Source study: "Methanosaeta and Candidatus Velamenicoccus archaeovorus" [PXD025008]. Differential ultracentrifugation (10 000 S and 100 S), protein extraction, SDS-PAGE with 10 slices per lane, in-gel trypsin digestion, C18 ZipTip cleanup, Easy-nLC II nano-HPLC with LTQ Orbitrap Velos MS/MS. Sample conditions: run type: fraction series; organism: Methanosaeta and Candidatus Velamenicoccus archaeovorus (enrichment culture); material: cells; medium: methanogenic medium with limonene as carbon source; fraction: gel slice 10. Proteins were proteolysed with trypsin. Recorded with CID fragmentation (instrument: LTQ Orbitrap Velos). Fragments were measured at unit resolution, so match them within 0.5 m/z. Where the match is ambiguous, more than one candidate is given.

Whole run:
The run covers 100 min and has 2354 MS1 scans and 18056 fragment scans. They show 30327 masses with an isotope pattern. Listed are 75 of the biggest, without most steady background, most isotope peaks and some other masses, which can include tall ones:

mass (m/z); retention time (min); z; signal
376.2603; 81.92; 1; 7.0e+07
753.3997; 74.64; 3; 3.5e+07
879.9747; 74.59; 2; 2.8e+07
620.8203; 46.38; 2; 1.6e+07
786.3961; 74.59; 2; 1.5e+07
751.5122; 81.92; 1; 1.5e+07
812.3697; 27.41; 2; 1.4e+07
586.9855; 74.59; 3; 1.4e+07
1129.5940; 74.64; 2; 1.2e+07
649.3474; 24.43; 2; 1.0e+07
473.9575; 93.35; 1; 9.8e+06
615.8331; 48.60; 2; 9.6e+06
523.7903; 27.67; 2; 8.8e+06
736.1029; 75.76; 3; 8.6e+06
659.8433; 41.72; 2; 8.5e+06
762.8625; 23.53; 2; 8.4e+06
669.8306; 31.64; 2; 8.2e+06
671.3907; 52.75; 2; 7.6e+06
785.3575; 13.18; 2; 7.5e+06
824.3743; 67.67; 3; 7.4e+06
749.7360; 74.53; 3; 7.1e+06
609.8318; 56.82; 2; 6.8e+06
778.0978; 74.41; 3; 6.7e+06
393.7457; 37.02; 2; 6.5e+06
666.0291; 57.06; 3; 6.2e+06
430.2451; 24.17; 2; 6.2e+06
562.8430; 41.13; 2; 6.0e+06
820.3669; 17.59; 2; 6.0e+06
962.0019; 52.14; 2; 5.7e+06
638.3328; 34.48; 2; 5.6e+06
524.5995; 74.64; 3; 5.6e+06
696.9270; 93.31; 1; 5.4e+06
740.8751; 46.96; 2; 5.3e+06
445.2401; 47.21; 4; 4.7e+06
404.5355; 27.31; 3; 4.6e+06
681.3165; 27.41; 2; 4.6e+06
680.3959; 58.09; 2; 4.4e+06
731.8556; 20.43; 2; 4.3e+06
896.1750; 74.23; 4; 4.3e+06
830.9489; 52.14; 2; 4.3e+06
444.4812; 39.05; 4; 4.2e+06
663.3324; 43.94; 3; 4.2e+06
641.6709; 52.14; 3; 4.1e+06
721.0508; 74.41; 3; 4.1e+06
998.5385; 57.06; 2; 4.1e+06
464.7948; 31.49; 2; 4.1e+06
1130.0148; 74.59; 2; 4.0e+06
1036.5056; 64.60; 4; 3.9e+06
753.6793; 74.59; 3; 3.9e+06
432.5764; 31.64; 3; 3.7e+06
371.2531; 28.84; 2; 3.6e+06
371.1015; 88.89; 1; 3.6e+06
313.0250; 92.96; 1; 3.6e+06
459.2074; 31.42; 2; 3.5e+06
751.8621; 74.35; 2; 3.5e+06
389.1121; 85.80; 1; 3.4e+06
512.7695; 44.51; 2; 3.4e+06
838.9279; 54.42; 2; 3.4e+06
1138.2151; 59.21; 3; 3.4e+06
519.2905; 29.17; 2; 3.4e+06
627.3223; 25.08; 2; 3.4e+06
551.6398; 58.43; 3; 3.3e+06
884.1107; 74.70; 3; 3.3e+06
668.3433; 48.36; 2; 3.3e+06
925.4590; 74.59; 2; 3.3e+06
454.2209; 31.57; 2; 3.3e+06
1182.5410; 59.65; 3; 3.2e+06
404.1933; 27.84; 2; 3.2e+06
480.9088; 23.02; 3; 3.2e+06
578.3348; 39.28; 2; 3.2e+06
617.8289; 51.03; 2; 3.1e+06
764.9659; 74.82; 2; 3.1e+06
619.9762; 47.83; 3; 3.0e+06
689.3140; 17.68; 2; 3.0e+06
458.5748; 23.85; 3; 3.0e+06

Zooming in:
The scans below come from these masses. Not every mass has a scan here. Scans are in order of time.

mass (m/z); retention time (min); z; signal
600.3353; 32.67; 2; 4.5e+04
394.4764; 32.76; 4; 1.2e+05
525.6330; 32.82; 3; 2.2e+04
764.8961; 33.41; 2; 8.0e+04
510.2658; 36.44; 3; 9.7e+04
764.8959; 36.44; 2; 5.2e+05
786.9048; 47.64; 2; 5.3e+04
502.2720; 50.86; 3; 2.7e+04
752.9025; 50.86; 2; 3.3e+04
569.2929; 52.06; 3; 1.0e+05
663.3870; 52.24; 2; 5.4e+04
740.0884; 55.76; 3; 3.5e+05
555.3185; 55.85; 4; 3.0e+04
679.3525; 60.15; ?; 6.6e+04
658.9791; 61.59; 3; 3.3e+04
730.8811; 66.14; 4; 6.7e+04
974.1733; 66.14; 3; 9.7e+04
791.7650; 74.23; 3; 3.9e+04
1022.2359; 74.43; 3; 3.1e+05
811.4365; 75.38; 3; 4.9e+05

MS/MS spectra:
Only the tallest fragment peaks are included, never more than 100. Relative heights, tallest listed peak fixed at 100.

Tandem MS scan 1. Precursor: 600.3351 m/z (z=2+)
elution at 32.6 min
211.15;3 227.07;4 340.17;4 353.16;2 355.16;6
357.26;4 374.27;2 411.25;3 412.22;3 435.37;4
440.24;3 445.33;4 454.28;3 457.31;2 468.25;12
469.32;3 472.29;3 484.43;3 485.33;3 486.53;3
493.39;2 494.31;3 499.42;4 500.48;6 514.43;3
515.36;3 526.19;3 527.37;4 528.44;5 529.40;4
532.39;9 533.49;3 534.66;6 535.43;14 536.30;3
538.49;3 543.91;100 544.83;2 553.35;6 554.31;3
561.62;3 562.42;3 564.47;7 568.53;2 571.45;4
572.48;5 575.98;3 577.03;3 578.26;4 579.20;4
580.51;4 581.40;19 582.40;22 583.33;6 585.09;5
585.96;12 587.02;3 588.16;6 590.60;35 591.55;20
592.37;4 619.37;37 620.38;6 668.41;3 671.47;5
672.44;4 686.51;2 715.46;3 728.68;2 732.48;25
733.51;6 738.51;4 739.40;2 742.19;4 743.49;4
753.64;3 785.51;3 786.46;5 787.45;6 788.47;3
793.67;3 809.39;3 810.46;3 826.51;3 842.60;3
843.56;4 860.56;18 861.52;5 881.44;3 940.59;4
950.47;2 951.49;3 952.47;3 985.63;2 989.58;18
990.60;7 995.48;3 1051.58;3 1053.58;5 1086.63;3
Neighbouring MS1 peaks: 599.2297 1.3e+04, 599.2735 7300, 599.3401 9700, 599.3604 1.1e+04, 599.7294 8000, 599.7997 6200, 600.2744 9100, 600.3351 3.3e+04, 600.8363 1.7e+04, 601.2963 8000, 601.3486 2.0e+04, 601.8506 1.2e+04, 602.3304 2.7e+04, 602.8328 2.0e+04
Peak labels:
374.27,y3
445.33,y4
532.39,y5
619.37,y6
732.48,y7
860.56,y8
989.58,y9
1086.63,y10
543.91,y10 2+
211.15,b2
340.17,b3
468.25,b4
581.40,b5
668.41,b6
826.51,b8
940.59,b9
1053.58,b10
357.26,y3-NH3
715.46,y7-NH3
843.56,y8-NH3
738.51,b7-NH3
469.32,b4 isotope
533.49,y5 isotope
620.38,y6 isotope
733.51,y7 isotope
739.40,b7-NH3 isotope
861.52,y8 isotope
990.60,y9 isotope
Possible identities:
1. LPEQISSANLK [very high, 99%]

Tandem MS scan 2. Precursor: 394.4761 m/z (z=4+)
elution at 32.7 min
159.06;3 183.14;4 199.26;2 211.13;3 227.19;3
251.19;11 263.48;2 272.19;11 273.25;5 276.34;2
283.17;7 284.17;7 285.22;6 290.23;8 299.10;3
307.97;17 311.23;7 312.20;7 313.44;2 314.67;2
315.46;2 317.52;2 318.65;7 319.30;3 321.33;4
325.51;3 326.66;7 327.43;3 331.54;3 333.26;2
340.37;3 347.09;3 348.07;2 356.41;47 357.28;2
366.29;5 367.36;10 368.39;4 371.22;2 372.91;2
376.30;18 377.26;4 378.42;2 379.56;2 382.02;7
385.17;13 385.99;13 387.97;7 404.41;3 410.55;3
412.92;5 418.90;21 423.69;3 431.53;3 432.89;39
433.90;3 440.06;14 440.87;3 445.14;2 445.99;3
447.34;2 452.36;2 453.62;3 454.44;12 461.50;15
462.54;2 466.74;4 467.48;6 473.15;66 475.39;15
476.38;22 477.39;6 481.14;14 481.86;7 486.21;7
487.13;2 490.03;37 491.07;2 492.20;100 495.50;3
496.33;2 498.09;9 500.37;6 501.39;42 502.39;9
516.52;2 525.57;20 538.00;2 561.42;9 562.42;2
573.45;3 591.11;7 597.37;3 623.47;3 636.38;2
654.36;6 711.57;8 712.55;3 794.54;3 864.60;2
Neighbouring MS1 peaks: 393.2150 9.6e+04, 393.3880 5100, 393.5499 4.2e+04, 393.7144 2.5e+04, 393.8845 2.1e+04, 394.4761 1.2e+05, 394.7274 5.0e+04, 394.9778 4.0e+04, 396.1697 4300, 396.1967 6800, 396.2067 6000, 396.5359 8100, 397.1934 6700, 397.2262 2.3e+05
Peak labels:
501.39,y4
251.19,y4 2+
711.57,y6
356.41,y6 2+
461.50,y8 2+
490.03,y9 2+
525.57,y10 2+
440.06,y12 3+
473.15,y13 3+
492.20,y14 3+
159.06,b2
654.36,b7
376.30,b8 2+
432.89,b9 2+
367.36,b8-H2O 2+
307.97,y5 2+ or y8 3+
481.14,b10 2+ or y9-H2O 2+
502.39,y4 isotope
712.55,y6 isotope
Possible identities:
1. TGVHMAGPIPLPTKR [very high, 99%]

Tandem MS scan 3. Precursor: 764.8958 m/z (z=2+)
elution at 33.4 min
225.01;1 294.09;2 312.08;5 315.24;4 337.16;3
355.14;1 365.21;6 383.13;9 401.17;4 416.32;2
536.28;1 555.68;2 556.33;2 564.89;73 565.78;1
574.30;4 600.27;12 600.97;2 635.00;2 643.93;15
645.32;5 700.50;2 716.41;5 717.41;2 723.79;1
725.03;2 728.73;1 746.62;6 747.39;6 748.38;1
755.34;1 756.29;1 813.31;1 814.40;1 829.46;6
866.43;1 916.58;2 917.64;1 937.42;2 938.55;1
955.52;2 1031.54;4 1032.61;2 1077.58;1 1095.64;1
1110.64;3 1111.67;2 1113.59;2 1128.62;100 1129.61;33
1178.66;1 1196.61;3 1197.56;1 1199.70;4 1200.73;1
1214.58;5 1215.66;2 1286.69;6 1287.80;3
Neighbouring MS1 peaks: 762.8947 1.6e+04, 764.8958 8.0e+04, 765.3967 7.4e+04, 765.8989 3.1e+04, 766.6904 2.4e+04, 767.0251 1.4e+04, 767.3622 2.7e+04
Peak labels:
315.24,y3
416.32,y4
574.30,y6
645.32,y7
716.41,y8
829.46,y9
916.58,y10
1031.54,y11
1128.62,y12
564.89,y12 2+
1199.70,y13
600.27,y13 2+
1286.69,y14
643.93,y14 2+
401.17,b4
955.52,b10
1113.59,b12
1214.58,b13
1110.64,y12-H2O
312.08,b3-H2O
383.13,b4-H2O
1196.61,b13-H2O
717.41,y8 isotope
917.64,y10 isotope
1032.61,y11 isotope
1111.67,y12-H2O isotope
1129.61,y12 isotope
1197.56,b13-H2O isotope
1200.73,y13 isotope
1215.66,b13 isotope
1287.80,y14 isotope
Possible identities:
1. EISAPDSLAASATPAK [very high, 99%]

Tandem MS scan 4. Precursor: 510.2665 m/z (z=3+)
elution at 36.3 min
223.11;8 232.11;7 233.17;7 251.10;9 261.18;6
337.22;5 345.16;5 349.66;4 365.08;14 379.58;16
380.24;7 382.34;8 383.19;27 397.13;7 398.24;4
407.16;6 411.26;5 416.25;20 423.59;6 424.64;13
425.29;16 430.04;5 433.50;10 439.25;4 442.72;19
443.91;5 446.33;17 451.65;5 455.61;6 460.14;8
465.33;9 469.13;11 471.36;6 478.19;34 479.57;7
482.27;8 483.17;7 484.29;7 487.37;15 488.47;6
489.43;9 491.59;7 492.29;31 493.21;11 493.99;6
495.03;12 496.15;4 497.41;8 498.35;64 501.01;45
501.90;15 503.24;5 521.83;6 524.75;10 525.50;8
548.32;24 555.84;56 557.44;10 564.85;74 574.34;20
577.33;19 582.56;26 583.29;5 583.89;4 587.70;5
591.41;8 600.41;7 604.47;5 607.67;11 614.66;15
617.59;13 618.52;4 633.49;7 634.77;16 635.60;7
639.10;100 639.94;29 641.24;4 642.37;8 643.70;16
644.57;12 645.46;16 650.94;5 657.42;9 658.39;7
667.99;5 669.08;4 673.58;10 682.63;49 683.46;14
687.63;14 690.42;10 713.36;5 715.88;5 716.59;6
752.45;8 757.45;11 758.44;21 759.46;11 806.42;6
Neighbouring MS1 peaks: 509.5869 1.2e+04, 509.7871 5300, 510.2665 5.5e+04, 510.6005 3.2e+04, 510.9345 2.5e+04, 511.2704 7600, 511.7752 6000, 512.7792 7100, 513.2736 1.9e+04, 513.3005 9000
Same neutral mass as scan 3, at another charge, but 3 min later. Recurring here: scan 3's y4, y6, y7, y12 2+ and y13 2+.
Peak labels:
416.25,y4
487.37,y5
574.34,y6
645.46,y7
564.85,y12 2+
600.41,y13 2+
498.35,b5
442.72,b9 2+
478.19,b10 2+
557.44,b12 2+ or y6-NH3
488.47,y5 isotope
Possible identities:
1. EISAPDSLAASATPAK [very high, 99%]

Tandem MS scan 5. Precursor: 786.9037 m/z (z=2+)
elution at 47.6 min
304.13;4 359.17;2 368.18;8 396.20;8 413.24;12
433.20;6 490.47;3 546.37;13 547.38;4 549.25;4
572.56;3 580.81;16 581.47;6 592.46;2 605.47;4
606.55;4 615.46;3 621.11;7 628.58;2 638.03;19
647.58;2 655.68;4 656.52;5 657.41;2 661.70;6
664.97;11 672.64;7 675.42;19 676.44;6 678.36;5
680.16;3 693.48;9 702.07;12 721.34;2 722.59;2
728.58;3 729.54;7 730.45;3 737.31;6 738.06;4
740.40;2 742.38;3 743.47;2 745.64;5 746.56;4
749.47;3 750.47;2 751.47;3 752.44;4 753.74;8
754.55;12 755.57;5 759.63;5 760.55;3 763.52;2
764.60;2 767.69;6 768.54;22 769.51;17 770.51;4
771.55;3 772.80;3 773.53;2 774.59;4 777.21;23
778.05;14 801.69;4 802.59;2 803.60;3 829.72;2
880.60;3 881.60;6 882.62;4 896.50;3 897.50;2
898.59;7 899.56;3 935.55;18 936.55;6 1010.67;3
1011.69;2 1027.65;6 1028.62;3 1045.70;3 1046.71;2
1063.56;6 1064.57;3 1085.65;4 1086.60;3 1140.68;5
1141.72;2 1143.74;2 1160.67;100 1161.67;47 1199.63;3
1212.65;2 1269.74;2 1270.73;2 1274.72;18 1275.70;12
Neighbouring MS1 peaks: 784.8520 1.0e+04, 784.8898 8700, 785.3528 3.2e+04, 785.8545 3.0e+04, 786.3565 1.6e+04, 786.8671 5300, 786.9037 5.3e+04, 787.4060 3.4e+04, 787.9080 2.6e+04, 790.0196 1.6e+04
Peak labels:
304.13,y2
433.20,y3
546.37,y4
675.42,y5
935.55,y7
1063.56,y8
1160.67,y9
580.81,y9 2+
1274.72,y10
638.03,y10 2+
702.07,y12 2+
413.24,b5
898.59,b9
1027.65,b10
1140.68,b11
1269.74,b12
1045.70,y8-H2O
396.20,b5-NH3
880.60,b9-H2O
881.60,b9-NH3
547.38,y4 isotope
676.44,y5 isotope
882.62,b9-NH3 isotope
899.56,b9 isotope
936.55,y7 isotope
1028.62,b10 isotope
1046.71,y8-H2O isotope
1064.57,y8 isotope
1141.72,b11 isotope
1161.67,y9 isotope
1270.73,b12 isotope
1275.70,y10 isotope
Possible identities:
1. VAGANPQFLEIEER [very high, 99%]

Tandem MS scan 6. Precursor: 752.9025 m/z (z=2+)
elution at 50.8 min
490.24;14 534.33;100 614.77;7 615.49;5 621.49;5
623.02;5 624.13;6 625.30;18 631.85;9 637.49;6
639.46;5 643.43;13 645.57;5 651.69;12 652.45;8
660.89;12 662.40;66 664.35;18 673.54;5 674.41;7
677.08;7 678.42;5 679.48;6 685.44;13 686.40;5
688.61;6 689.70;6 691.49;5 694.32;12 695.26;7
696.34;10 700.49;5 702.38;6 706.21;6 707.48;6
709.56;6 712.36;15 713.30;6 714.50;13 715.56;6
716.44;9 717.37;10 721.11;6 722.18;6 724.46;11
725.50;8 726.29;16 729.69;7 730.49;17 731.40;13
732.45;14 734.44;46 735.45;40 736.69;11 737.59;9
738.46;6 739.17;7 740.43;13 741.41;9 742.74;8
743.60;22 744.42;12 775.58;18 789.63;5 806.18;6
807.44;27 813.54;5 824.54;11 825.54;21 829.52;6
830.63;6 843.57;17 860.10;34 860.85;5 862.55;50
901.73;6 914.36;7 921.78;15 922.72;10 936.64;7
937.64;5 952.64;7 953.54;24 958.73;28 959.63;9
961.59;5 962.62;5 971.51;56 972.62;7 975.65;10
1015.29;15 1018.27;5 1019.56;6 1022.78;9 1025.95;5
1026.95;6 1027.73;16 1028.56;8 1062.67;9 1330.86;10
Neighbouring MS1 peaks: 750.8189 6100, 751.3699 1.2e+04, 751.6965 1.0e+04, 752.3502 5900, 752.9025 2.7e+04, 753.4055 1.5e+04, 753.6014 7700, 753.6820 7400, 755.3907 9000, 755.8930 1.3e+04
Peak labels:
534.33,y4
662.40,y5
775.58,y6
862.55,y7
975.65,y8
1062.67,y9
660.89,y11 2+
643.43,b6
730.49,b7
843.57,b8
971.51,b9
1330.86,b12
625.30,b6-H2O
712.36,b7-H2O
825.54,b8-H2O
953.54,b9-H2O
713.30,b7-H2O isotope
972.62,b9 isotope
Possible identities:
1. AIEESISLQPYVR [very high, 99%]

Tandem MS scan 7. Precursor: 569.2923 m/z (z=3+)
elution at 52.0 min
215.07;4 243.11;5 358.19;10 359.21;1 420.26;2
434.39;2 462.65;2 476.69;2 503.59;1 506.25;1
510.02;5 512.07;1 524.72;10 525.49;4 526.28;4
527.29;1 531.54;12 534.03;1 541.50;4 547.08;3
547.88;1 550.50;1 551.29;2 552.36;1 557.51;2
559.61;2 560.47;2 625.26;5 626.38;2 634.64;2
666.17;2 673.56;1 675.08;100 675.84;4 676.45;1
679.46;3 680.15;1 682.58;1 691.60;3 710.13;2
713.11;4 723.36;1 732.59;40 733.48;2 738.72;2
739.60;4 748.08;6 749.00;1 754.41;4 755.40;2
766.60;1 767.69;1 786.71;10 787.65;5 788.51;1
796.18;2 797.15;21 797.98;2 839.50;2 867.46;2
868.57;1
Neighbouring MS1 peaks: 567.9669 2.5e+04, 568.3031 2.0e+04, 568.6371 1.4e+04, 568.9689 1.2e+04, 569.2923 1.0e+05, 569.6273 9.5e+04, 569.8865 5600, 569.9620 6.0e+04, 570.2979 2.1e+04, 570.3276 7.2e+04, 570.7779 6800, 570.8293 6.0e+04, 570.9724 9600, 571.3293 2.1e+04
Peak labels:
754.41,y6
867.46,y7
675.08,y11 2+
732.59,y12 2+
797.15,y13 2+
531.54,y13 3+
243.11,b2
358.19,b3
541.50,b9 2+
215.07,a2
359.21,b3 isotope
755.40,y6 isotope
868.57,y7 isotope
Possible identities:
1. IEDPREVLEVSYEK [very high, 99%]

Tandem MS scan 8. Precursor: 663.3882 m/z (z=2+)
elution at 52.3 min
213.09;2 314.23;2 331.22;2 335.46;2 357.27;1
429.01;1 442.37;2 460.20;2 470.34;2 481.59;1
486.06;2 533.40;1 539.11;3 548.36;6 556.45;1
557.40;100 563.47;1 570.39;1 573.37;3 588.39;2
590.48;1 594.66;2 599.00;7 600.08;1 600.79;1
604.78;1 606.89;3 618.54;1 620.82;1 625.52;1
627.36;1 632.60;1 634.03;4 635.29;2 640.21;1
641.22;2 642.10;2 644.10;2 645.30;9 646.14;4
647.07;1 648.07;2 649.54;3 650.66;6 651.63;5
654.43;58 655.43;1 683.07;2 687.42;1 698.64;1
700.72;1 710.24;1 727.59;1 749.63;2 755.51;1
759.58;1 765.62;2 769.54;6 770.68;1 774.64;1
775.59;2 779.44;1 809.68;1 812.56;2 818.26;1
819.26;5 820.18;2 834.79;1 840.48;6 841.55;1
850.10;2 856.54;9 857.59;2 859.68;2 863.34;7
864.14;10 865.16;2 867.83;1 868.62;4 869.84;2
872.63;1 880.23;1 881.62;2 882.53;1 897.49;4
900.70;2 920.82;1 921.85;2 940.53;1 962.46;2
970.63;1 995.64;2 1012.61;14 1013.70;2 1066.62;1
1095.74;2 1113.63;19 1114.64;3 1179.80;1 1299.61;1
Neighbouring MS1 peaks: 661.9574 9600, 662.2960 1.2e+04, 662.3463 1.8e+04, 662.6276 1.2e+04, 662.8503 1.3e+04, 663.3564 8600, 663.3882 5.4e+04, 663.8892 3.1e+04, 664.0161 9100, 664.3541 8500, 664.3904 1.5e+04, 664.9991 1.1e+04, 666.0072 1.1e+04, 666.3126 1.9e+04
Peak labels:
557.40,y5
769.54,y7
840.48,y8
897.49,y9
1012.61,y10
1113.63,y11
606.89,y12 2+
1095.74,y11-H2O
548.36,y11-H2O 2+
770.68,y7 isotope
841.55,y8 isotope
1013.70,y10 isotope
1114.64,y11 isotope
Possible identities:
1. LVTN[+0.9840]GADPIIALK [very high, 99%]

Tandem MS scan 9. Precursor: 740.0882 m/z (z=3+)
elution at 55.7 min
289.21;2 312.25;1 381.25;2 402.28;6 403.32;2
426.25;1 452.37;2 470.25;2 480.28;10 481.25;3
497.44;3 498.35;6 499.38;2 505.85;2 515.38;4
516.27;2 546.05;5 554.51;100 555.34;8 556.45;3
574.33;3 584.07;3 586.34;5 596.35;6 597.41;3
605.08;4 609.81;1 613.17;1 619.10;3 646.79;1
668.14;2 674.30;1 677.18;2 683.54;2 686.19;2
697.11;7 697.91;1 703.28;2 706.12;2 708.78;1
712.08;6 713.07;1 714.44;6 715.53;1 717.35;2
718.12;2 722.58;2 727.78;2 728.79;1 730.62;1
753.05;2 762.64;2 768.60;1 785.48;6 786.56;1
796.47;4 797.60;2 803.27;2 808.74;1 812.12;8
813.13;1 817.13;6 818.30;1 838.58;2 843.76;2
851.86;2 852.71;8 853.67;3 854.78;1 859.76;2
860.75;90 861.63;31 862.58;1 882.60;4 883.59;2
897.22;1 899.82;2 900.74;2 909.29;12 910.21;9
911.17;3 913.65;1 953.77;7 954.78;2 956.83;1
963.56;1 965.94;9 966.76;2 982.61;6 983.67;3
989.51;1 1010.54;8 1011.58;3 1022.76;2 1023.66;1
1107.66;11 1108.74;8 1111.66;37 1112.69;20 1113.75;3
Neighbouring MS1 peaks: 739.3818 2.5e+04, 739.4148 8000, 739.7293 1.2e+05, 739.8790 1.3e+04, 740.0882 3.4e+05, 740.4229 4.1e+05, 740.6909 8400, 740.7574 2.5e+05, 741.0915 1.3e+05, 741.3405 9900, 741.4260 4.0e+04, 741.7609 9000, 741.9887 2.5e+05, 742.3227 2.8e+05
Peak labels:
402.28,y3
515.38,y4
586.34,y5
714.44,y6
785.48,y7
1010.54,y9
1107.66,y10
554.51,y10 2+
619.10,y11 2+
712.08,y13 2+
812.12,y15 2+
497.44,b5
796.47,b8
982.61,b10
1111.66,b11
817.13,b16 2+
909.29,b18 2+
965.94,b19 2+
1022.76,b20 2+
498.35,y4-NH3
480.28,b5-NH3
403.32,y3 isotope
481.25,b5-NH3 isotope
499.38,y4-NH3 isotope
715.53,y6 isotope
786.56,y7 isotope
797.60,b8 isotope
983.67,b10 isotope
1011.58,y9 isotope
1108.74,y10 isotope
1112.69,b11 isotope
Possible identities:
1. KLLAAVSLGEEPPQAQAILNR [very high, 99%]

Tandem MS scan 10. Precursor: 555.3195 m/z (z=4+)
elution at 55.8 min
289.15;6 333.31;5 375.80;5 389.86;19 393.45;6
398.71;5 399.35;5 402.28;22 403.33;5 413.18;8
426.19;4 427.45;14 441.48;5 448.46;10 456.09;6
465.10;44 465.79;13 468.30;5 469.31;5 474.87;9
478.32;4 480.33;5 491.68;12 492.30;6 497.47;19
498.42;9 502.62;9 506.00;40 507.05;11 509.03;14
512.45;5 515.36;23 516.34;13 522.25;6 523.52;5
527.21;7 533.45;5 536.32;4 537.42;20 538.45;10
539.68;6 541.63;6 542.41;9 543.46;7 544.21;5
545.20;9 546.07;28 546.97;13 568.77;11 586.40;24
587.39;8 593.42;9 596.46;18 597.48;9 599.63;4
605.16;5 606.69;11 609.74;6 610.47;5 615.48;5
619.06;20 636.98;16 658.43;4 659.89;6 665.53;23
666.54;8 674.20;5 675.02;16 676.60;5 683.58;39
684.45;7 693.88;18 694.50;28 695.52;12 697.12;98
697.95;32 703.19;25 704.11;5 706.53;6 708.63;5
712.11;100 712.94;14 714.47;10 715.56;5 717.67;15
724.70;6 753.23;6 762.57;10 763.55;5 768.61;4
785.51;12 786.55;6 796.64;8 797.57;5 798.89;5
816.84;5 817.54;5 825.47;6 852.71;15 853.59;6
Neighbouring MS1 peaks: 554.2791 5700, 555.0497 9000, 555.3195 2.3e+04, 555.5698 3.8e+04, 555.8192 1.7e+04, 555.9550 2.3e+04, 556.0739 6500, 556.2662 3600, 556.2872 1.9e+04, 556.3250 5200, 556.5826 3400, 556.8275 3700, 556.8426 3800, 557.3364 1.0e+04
The same neutral mass as scan 9, at another charge and at about the same time. Shared peaks include scan 9's b8, y3, y4, y5, y6, y7, y11 2+ and y13 2+.
Peak labels:
289.15,y2
402.28,y3
515.36,y4
586.40,y5
714.47,y6
785.51,y7
506.00,y9 2+
619.06,y11 2+
683.58,y12 2+
712.11,y13 2+
497.47,b5
596.46,b6
796.64,b8
427.45,b9 2+
717.67,b14 2+
852.71,b17 2+ or y16-H2O 2+
403.33,y3 isotope
587.39,y5 isotope
715.56,y6 isotope
786.55,y7 isotope
797.57,b8 isotope
Possible identities:
1. KLLAAVSLGEEPPQAQAILNR [very high, 99%]

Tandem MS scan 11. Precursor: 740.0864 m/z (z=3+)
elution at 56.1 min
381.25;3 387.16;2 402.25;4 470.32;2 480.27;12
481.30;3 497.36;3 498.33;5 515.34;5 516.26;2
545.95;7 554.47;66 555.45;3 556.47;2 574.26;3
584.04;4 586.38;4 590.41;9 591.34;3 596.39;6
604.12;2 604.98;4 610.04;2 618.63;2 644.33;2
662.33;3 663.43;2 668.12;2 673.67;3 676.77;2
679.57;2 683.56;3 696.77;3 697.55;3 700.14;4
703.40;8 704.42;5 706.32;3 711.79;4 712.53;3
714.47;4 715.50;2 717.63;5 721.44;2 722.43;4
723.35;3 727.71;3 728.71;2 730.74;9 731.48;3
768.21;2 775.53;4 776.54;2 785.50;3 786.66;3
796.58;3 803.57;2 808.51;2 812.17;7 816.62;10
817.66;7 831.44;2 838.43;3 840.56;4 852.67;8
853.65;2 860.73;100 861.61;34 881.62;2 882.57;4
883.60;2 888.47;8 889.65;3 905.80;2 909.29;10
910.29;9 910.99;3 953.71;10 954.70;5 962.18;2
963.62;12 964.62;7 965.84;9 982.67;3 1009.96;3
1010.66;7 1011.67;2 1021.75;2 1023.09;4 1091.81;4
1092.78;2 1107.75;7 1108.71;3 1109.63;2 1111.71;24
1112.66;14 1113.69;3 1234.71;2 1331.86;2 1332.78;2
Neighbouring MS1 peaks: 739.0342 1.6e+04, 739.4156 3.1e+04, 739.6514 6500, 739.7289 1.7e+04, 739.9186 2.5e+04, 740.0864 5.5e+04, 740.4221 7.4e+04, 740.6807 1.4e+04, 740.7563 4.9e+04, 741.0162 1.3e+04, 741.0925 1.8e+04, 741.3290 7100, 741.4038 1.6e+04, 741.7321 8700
Same precursor as scan 9 and at about the same time. Recurring here: that scan's y3, y4, y5, y6, y7, y9, y10 and y10 2+.
Peak labels:
402.25,y3
515.34,y4
586.38,y5
714.47,y6
785.50,y7
1010.66,y9
1107.75,y10
554.47,y10 2+
796.58,b8
982.67,b10
1111.71,b11
909.29,b18 2+
965.84,b19 2+
480.27,b5-NH3
481.30,b5-NH3 isotope
715.50,y6 isotope
1011.67,y9 isotope
1108.71,y10 isotope
1112.66,b11 isotope
Possible identities:
1. KLLAAVSLGEEPPQAQAILNR [very high, 99%]

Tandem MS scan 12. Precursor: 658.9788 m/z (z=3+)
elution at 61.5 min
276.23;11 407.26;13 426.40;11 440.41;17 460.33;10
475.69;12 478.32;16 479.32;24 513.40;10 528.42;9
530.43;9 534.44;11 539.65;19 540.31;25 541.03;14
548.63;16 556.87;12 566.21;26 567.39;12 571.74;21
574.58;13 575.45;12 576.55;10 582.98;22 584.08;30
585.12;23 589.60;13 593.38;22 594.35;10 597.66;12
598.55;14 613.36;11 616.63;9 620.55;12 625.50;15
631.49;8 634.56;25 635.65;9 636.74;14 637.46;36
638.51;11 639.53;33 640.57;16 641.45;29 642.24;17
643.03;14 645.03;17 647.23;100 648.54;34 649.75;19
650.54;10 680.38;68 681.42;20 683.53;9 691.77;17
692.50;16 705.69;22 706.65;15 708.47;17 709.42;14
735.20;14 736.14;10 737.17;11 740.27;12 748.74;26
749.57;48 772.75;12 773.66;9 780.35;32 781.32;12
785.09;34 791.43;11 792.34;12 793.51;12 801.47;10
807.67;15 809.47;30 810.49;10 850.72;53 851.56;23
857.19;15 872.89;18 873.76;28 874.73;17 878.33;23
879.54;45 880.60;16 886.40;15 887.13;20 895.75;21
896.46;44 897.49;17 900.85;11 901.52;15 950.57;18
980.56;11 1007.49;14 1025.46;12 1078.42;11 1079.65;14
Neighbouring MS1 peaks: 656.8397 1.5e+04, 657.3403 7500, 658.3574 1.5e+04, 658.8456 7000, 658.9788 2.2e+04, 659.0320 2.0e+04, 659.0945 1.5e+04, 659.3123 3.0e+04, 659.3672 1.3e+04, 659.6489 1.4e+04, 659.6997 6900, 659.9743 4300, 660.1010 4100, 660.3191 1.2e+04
Peak labels:
276.23,y2
407.26,y3
478.32,y4
593.38,y5
680.38,y6
809.47,y7
896.46,y8
1025.46,y9
513.40,y9 2+
598.55,y11 2+
780.35,b7
879.54,b8
950.57,b9
1079.65,b10
584.08,b11 2+
648.54,b12 2+
749.57,b14 2+
785.09,b15 2+
850.72,b16 2+
460.33,y4-H2O
791.43,y7-H2O
792.34,y7-NH3
479.32,b4-H2O
639.53,b12-H2O 2+
594.35,y5 isotope
681.42,y6 isotope
781.32,b7 isotope
810.49,y7 isotope
880.60,b8 isotope
897.49,y8 isotope
Possible identities:
1. MIHDLVAVAESESDAMTR [very high, 99%]

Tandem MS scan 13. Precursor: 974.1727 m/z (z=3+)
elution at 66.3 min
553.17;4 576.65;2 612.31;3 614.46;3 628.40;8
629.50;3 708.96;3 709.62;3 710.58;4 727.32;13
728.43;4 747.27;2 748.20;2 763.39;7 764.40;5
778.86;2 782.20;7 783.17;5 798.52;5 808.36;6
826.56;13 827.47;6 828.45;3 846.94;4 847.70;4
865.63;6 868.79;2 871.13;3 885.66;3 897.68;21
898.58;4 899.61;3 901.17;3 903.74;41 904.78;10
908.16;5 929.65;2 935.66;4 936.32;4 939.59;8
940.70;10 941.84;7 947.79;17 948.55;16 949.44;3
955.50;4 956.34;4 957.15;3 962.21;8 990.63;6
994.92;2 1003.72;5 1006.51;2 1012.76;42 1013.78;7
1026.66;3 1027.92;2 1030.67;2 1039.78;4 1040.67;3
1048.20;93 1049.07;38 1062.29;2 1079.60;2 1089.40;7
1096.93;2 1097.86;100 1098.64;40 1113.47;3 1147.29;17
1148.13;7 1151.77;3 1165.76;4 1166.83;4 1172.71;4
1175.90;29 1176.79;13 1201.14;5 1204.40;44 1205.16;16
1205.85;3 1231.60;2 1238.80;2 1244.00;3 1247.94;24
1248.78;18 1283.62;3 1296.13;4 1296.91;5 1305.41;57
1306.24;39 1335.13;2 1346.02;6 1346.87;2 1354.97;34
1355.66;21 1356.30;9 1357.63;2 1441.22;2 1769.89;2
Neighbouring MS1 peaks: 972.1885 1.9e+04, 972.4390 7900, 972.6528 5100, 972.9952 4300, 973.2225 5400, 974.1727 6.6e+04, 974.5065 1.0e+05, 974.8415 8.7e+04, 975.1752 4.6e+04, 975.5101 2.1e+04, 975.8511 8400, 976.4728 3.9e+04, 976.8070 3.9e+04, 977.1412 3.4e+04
Peak labels:
1151.77,y10
947.79,y17 2+
1012.76,y18 2+
1048.20,y19 2+
1097.86,y20 2+
1147.29,y21 2+
1204.40,y23 2+
1247.94,y24 2+
1305.41,y25 2+
1354.97,y26 2+
903.74,y26 3+
628.40,b7
727.32,b8
826.56,b9
897.68,b10
1026.66,b11
1357.63,b14
1769.89,b18
1079.60,b21 2+
1175.90,y22 2+ or b23-H2O 2+
629.50,b7 isotope
728.43,b8 isotope
827.47,b9 isotope
898.58,b10 isotope
Possible identities:
1. VLVDSGGVVAESDEANNIFLKPISVNHP [very high, 99%]

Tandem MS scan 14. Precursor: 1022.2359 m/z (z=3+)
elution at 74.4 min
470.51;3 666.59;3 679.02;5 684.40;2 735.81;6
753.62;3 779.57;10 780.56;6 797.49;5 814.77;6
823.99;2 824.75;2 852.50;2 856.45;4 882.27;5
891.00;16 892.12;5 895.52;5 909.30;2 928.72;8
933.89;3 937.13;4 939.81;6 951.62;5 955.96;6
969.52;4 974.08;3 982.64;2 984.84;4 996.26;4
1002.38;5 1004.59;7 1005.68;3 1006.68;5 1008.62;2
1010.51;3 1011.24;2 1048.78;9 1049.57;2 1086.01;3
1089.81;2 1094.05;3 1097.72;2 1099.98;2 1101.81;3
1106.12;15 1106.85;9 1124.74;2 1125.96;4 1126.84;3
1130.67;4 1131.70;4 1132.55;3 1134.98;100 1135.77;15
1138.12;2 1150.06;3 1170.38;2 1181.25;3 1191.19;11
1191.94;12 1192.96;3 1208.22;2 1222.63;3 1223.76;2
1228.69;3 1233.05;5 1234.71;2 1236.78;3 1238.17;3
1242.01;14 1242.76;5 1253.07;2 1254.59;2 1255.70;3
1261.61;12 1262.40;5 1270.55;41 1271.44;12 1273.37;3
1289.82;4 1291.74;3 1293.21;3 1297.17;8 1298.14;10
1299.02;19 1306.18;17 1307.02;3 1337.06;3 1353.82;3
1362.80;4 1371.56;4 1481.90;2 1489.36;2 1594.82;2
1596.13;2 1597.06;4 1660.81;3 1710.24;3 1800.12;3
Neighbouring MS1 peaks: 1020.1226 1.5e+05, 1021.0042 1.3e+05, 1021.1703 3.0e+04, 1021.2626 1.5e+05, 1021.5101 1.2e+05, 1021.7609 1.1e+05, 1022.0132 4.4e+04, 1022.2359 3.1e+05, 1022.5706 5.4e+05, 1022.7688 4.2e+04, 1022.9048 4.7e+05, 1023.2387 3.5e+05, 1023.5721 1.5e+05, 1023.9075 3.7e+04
Peak labels:
753.62,y7
1130.67,y10
1048.78,y20 2+
1106.12,y21 2+
1134.98,y22 2+
1191.19,y23 2+
1270.55,y25 2+
1306.18,y26 2+
684.40,b7
797.49,b8
969.52,b10
1298.14,b26 2+
1242.01,y24 2+ or b25 2+
1261.61,y25-H2O 2+ or y25-NH3 2+
1297.17,y26-NH3 2+ or y26-H2O 2+
Possible identities:
1. VLELAGTIGDGALINASNPKDFDVAIPIIK [high, 90%]

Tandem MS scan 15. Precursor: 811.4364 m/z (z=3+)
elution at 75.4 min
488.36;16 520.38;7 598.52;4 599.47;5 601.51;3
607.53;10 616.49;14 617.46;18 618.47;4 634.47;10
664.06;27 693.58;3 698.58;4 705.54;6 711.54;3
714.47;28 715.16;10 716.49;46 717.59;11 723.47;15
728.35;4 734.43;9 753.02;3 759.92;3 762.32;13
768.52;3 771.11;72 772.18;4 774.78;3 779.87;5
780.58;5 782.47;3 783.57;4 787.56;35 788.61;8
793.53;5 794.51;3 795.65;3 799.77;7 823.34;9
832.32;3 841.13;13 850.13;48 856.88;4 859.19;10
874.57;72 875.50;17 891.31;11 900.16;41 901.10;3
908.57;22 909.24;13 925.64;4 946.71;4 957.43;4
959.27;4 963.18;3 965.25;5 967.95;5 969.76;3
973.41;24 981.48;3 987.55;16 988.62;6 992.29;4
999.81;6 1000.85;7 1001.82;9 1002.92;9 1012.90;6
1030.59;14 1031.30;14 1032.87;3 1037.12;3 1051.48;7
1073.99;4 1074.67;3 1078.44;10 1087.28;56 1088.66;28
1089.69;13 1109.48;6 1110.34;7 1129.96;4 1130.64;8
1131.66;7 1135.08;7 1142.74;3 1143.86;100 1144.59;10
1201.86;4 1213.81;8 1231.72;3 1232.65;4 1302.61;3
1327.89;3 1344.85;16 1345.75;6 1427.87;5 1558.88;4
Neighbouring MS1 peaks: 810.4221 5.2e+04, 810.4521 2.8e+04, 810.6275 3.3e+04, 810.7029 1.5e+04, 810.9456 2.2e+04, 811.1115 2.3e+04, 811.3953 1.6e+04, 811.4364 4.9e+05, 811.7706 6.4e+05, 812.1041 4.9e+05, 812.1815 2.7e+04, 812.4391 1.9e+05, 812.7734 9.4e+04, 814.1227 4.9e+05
Peak labels:
488.36,y4
617.46,y5
716.49,y6
787.56,y7
874.57,y8
987.55,y9
1088.66,y10
1201.86,y11
601.51,y11 2+
900.16,y17 2+
520.38,b5
634.47,b6
1130.64,b11
1231.72,b12
616.49,b12 2+
1344.85,b13
723.47,b14 2+
1558.88,b15
823.34,b16 2+
859.19,b17 2+
908.57,b18 2+
973.41,b19 2+
1030.59,b20 2+
1087.28,b21 2+
1143.86,b22 2+
607.53,b12-H2O 2+
664.06,b13-H2O 2+
771.11,b15-H2O 2+
850.13,b17-H2O 2+
714.47,b14-H2O 2+ or b7-NH3
618.47,y5 isotope
717.59,y6 isotope
788.61,y7 isotope
988.62,y9 isotope
1089.69,y10 isotope
1345.75,b13 isotope
Possible identities:
1. TIAFSNPN[+0.9840]GQVTITLSAVEDLIK [moderate, 75%]
2. TIAFSNPNGQ[+0.9840]VTITLSAVEDLIK [very low, 15%]
Same sequence; the site is what is uncertain.

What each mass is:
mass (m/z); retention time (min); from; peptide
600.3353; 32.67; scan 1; LPEQISSANLK
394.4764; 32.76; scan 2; TGVHMAGPIPLPTKR
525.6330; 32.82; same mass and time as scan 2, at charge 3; TGVHMAGPIPLPTKR
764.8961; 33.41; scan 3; EISAPDSLAASATPAK
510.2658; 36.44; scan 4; EISAPDSLAASATPAK
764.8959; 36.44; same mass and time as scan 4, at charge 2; EISAPDSLAASATPAK
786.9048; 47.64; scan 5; VAGANPQFLEIEER
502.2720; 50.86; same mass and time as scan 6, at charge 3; AIEESISLQPYVR
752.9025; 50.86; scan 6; AIEESISLQPYVR
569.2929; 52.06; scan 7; IEDPREVLEVSYEK
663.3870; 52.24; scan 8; LVTN[+0.9840]GADPIIALK
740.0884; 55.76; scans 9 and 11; KLLAAVSLGEEPPQAQAILNR
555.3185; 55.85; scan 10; KLLAAVSLGEEPPQAQAILNR
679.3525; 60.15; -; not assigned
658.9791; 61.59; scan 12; MIHDLVAVAESESDAMTR
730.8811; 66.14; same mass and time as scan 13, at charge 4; VLVDSGGVVAESDEANNIFLKPISVNHP
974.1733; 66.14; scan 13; VLVDSGGVVAESDEANNIFLKPISVNHP
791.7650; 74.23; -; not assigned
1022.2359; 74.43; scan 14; VLELAGTIGDGALINASNPKDFDVAIPIIK
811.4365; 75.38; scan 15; TIAFSNPN[+0.9840]GQVTITLSAVEDLIK (site uncertain)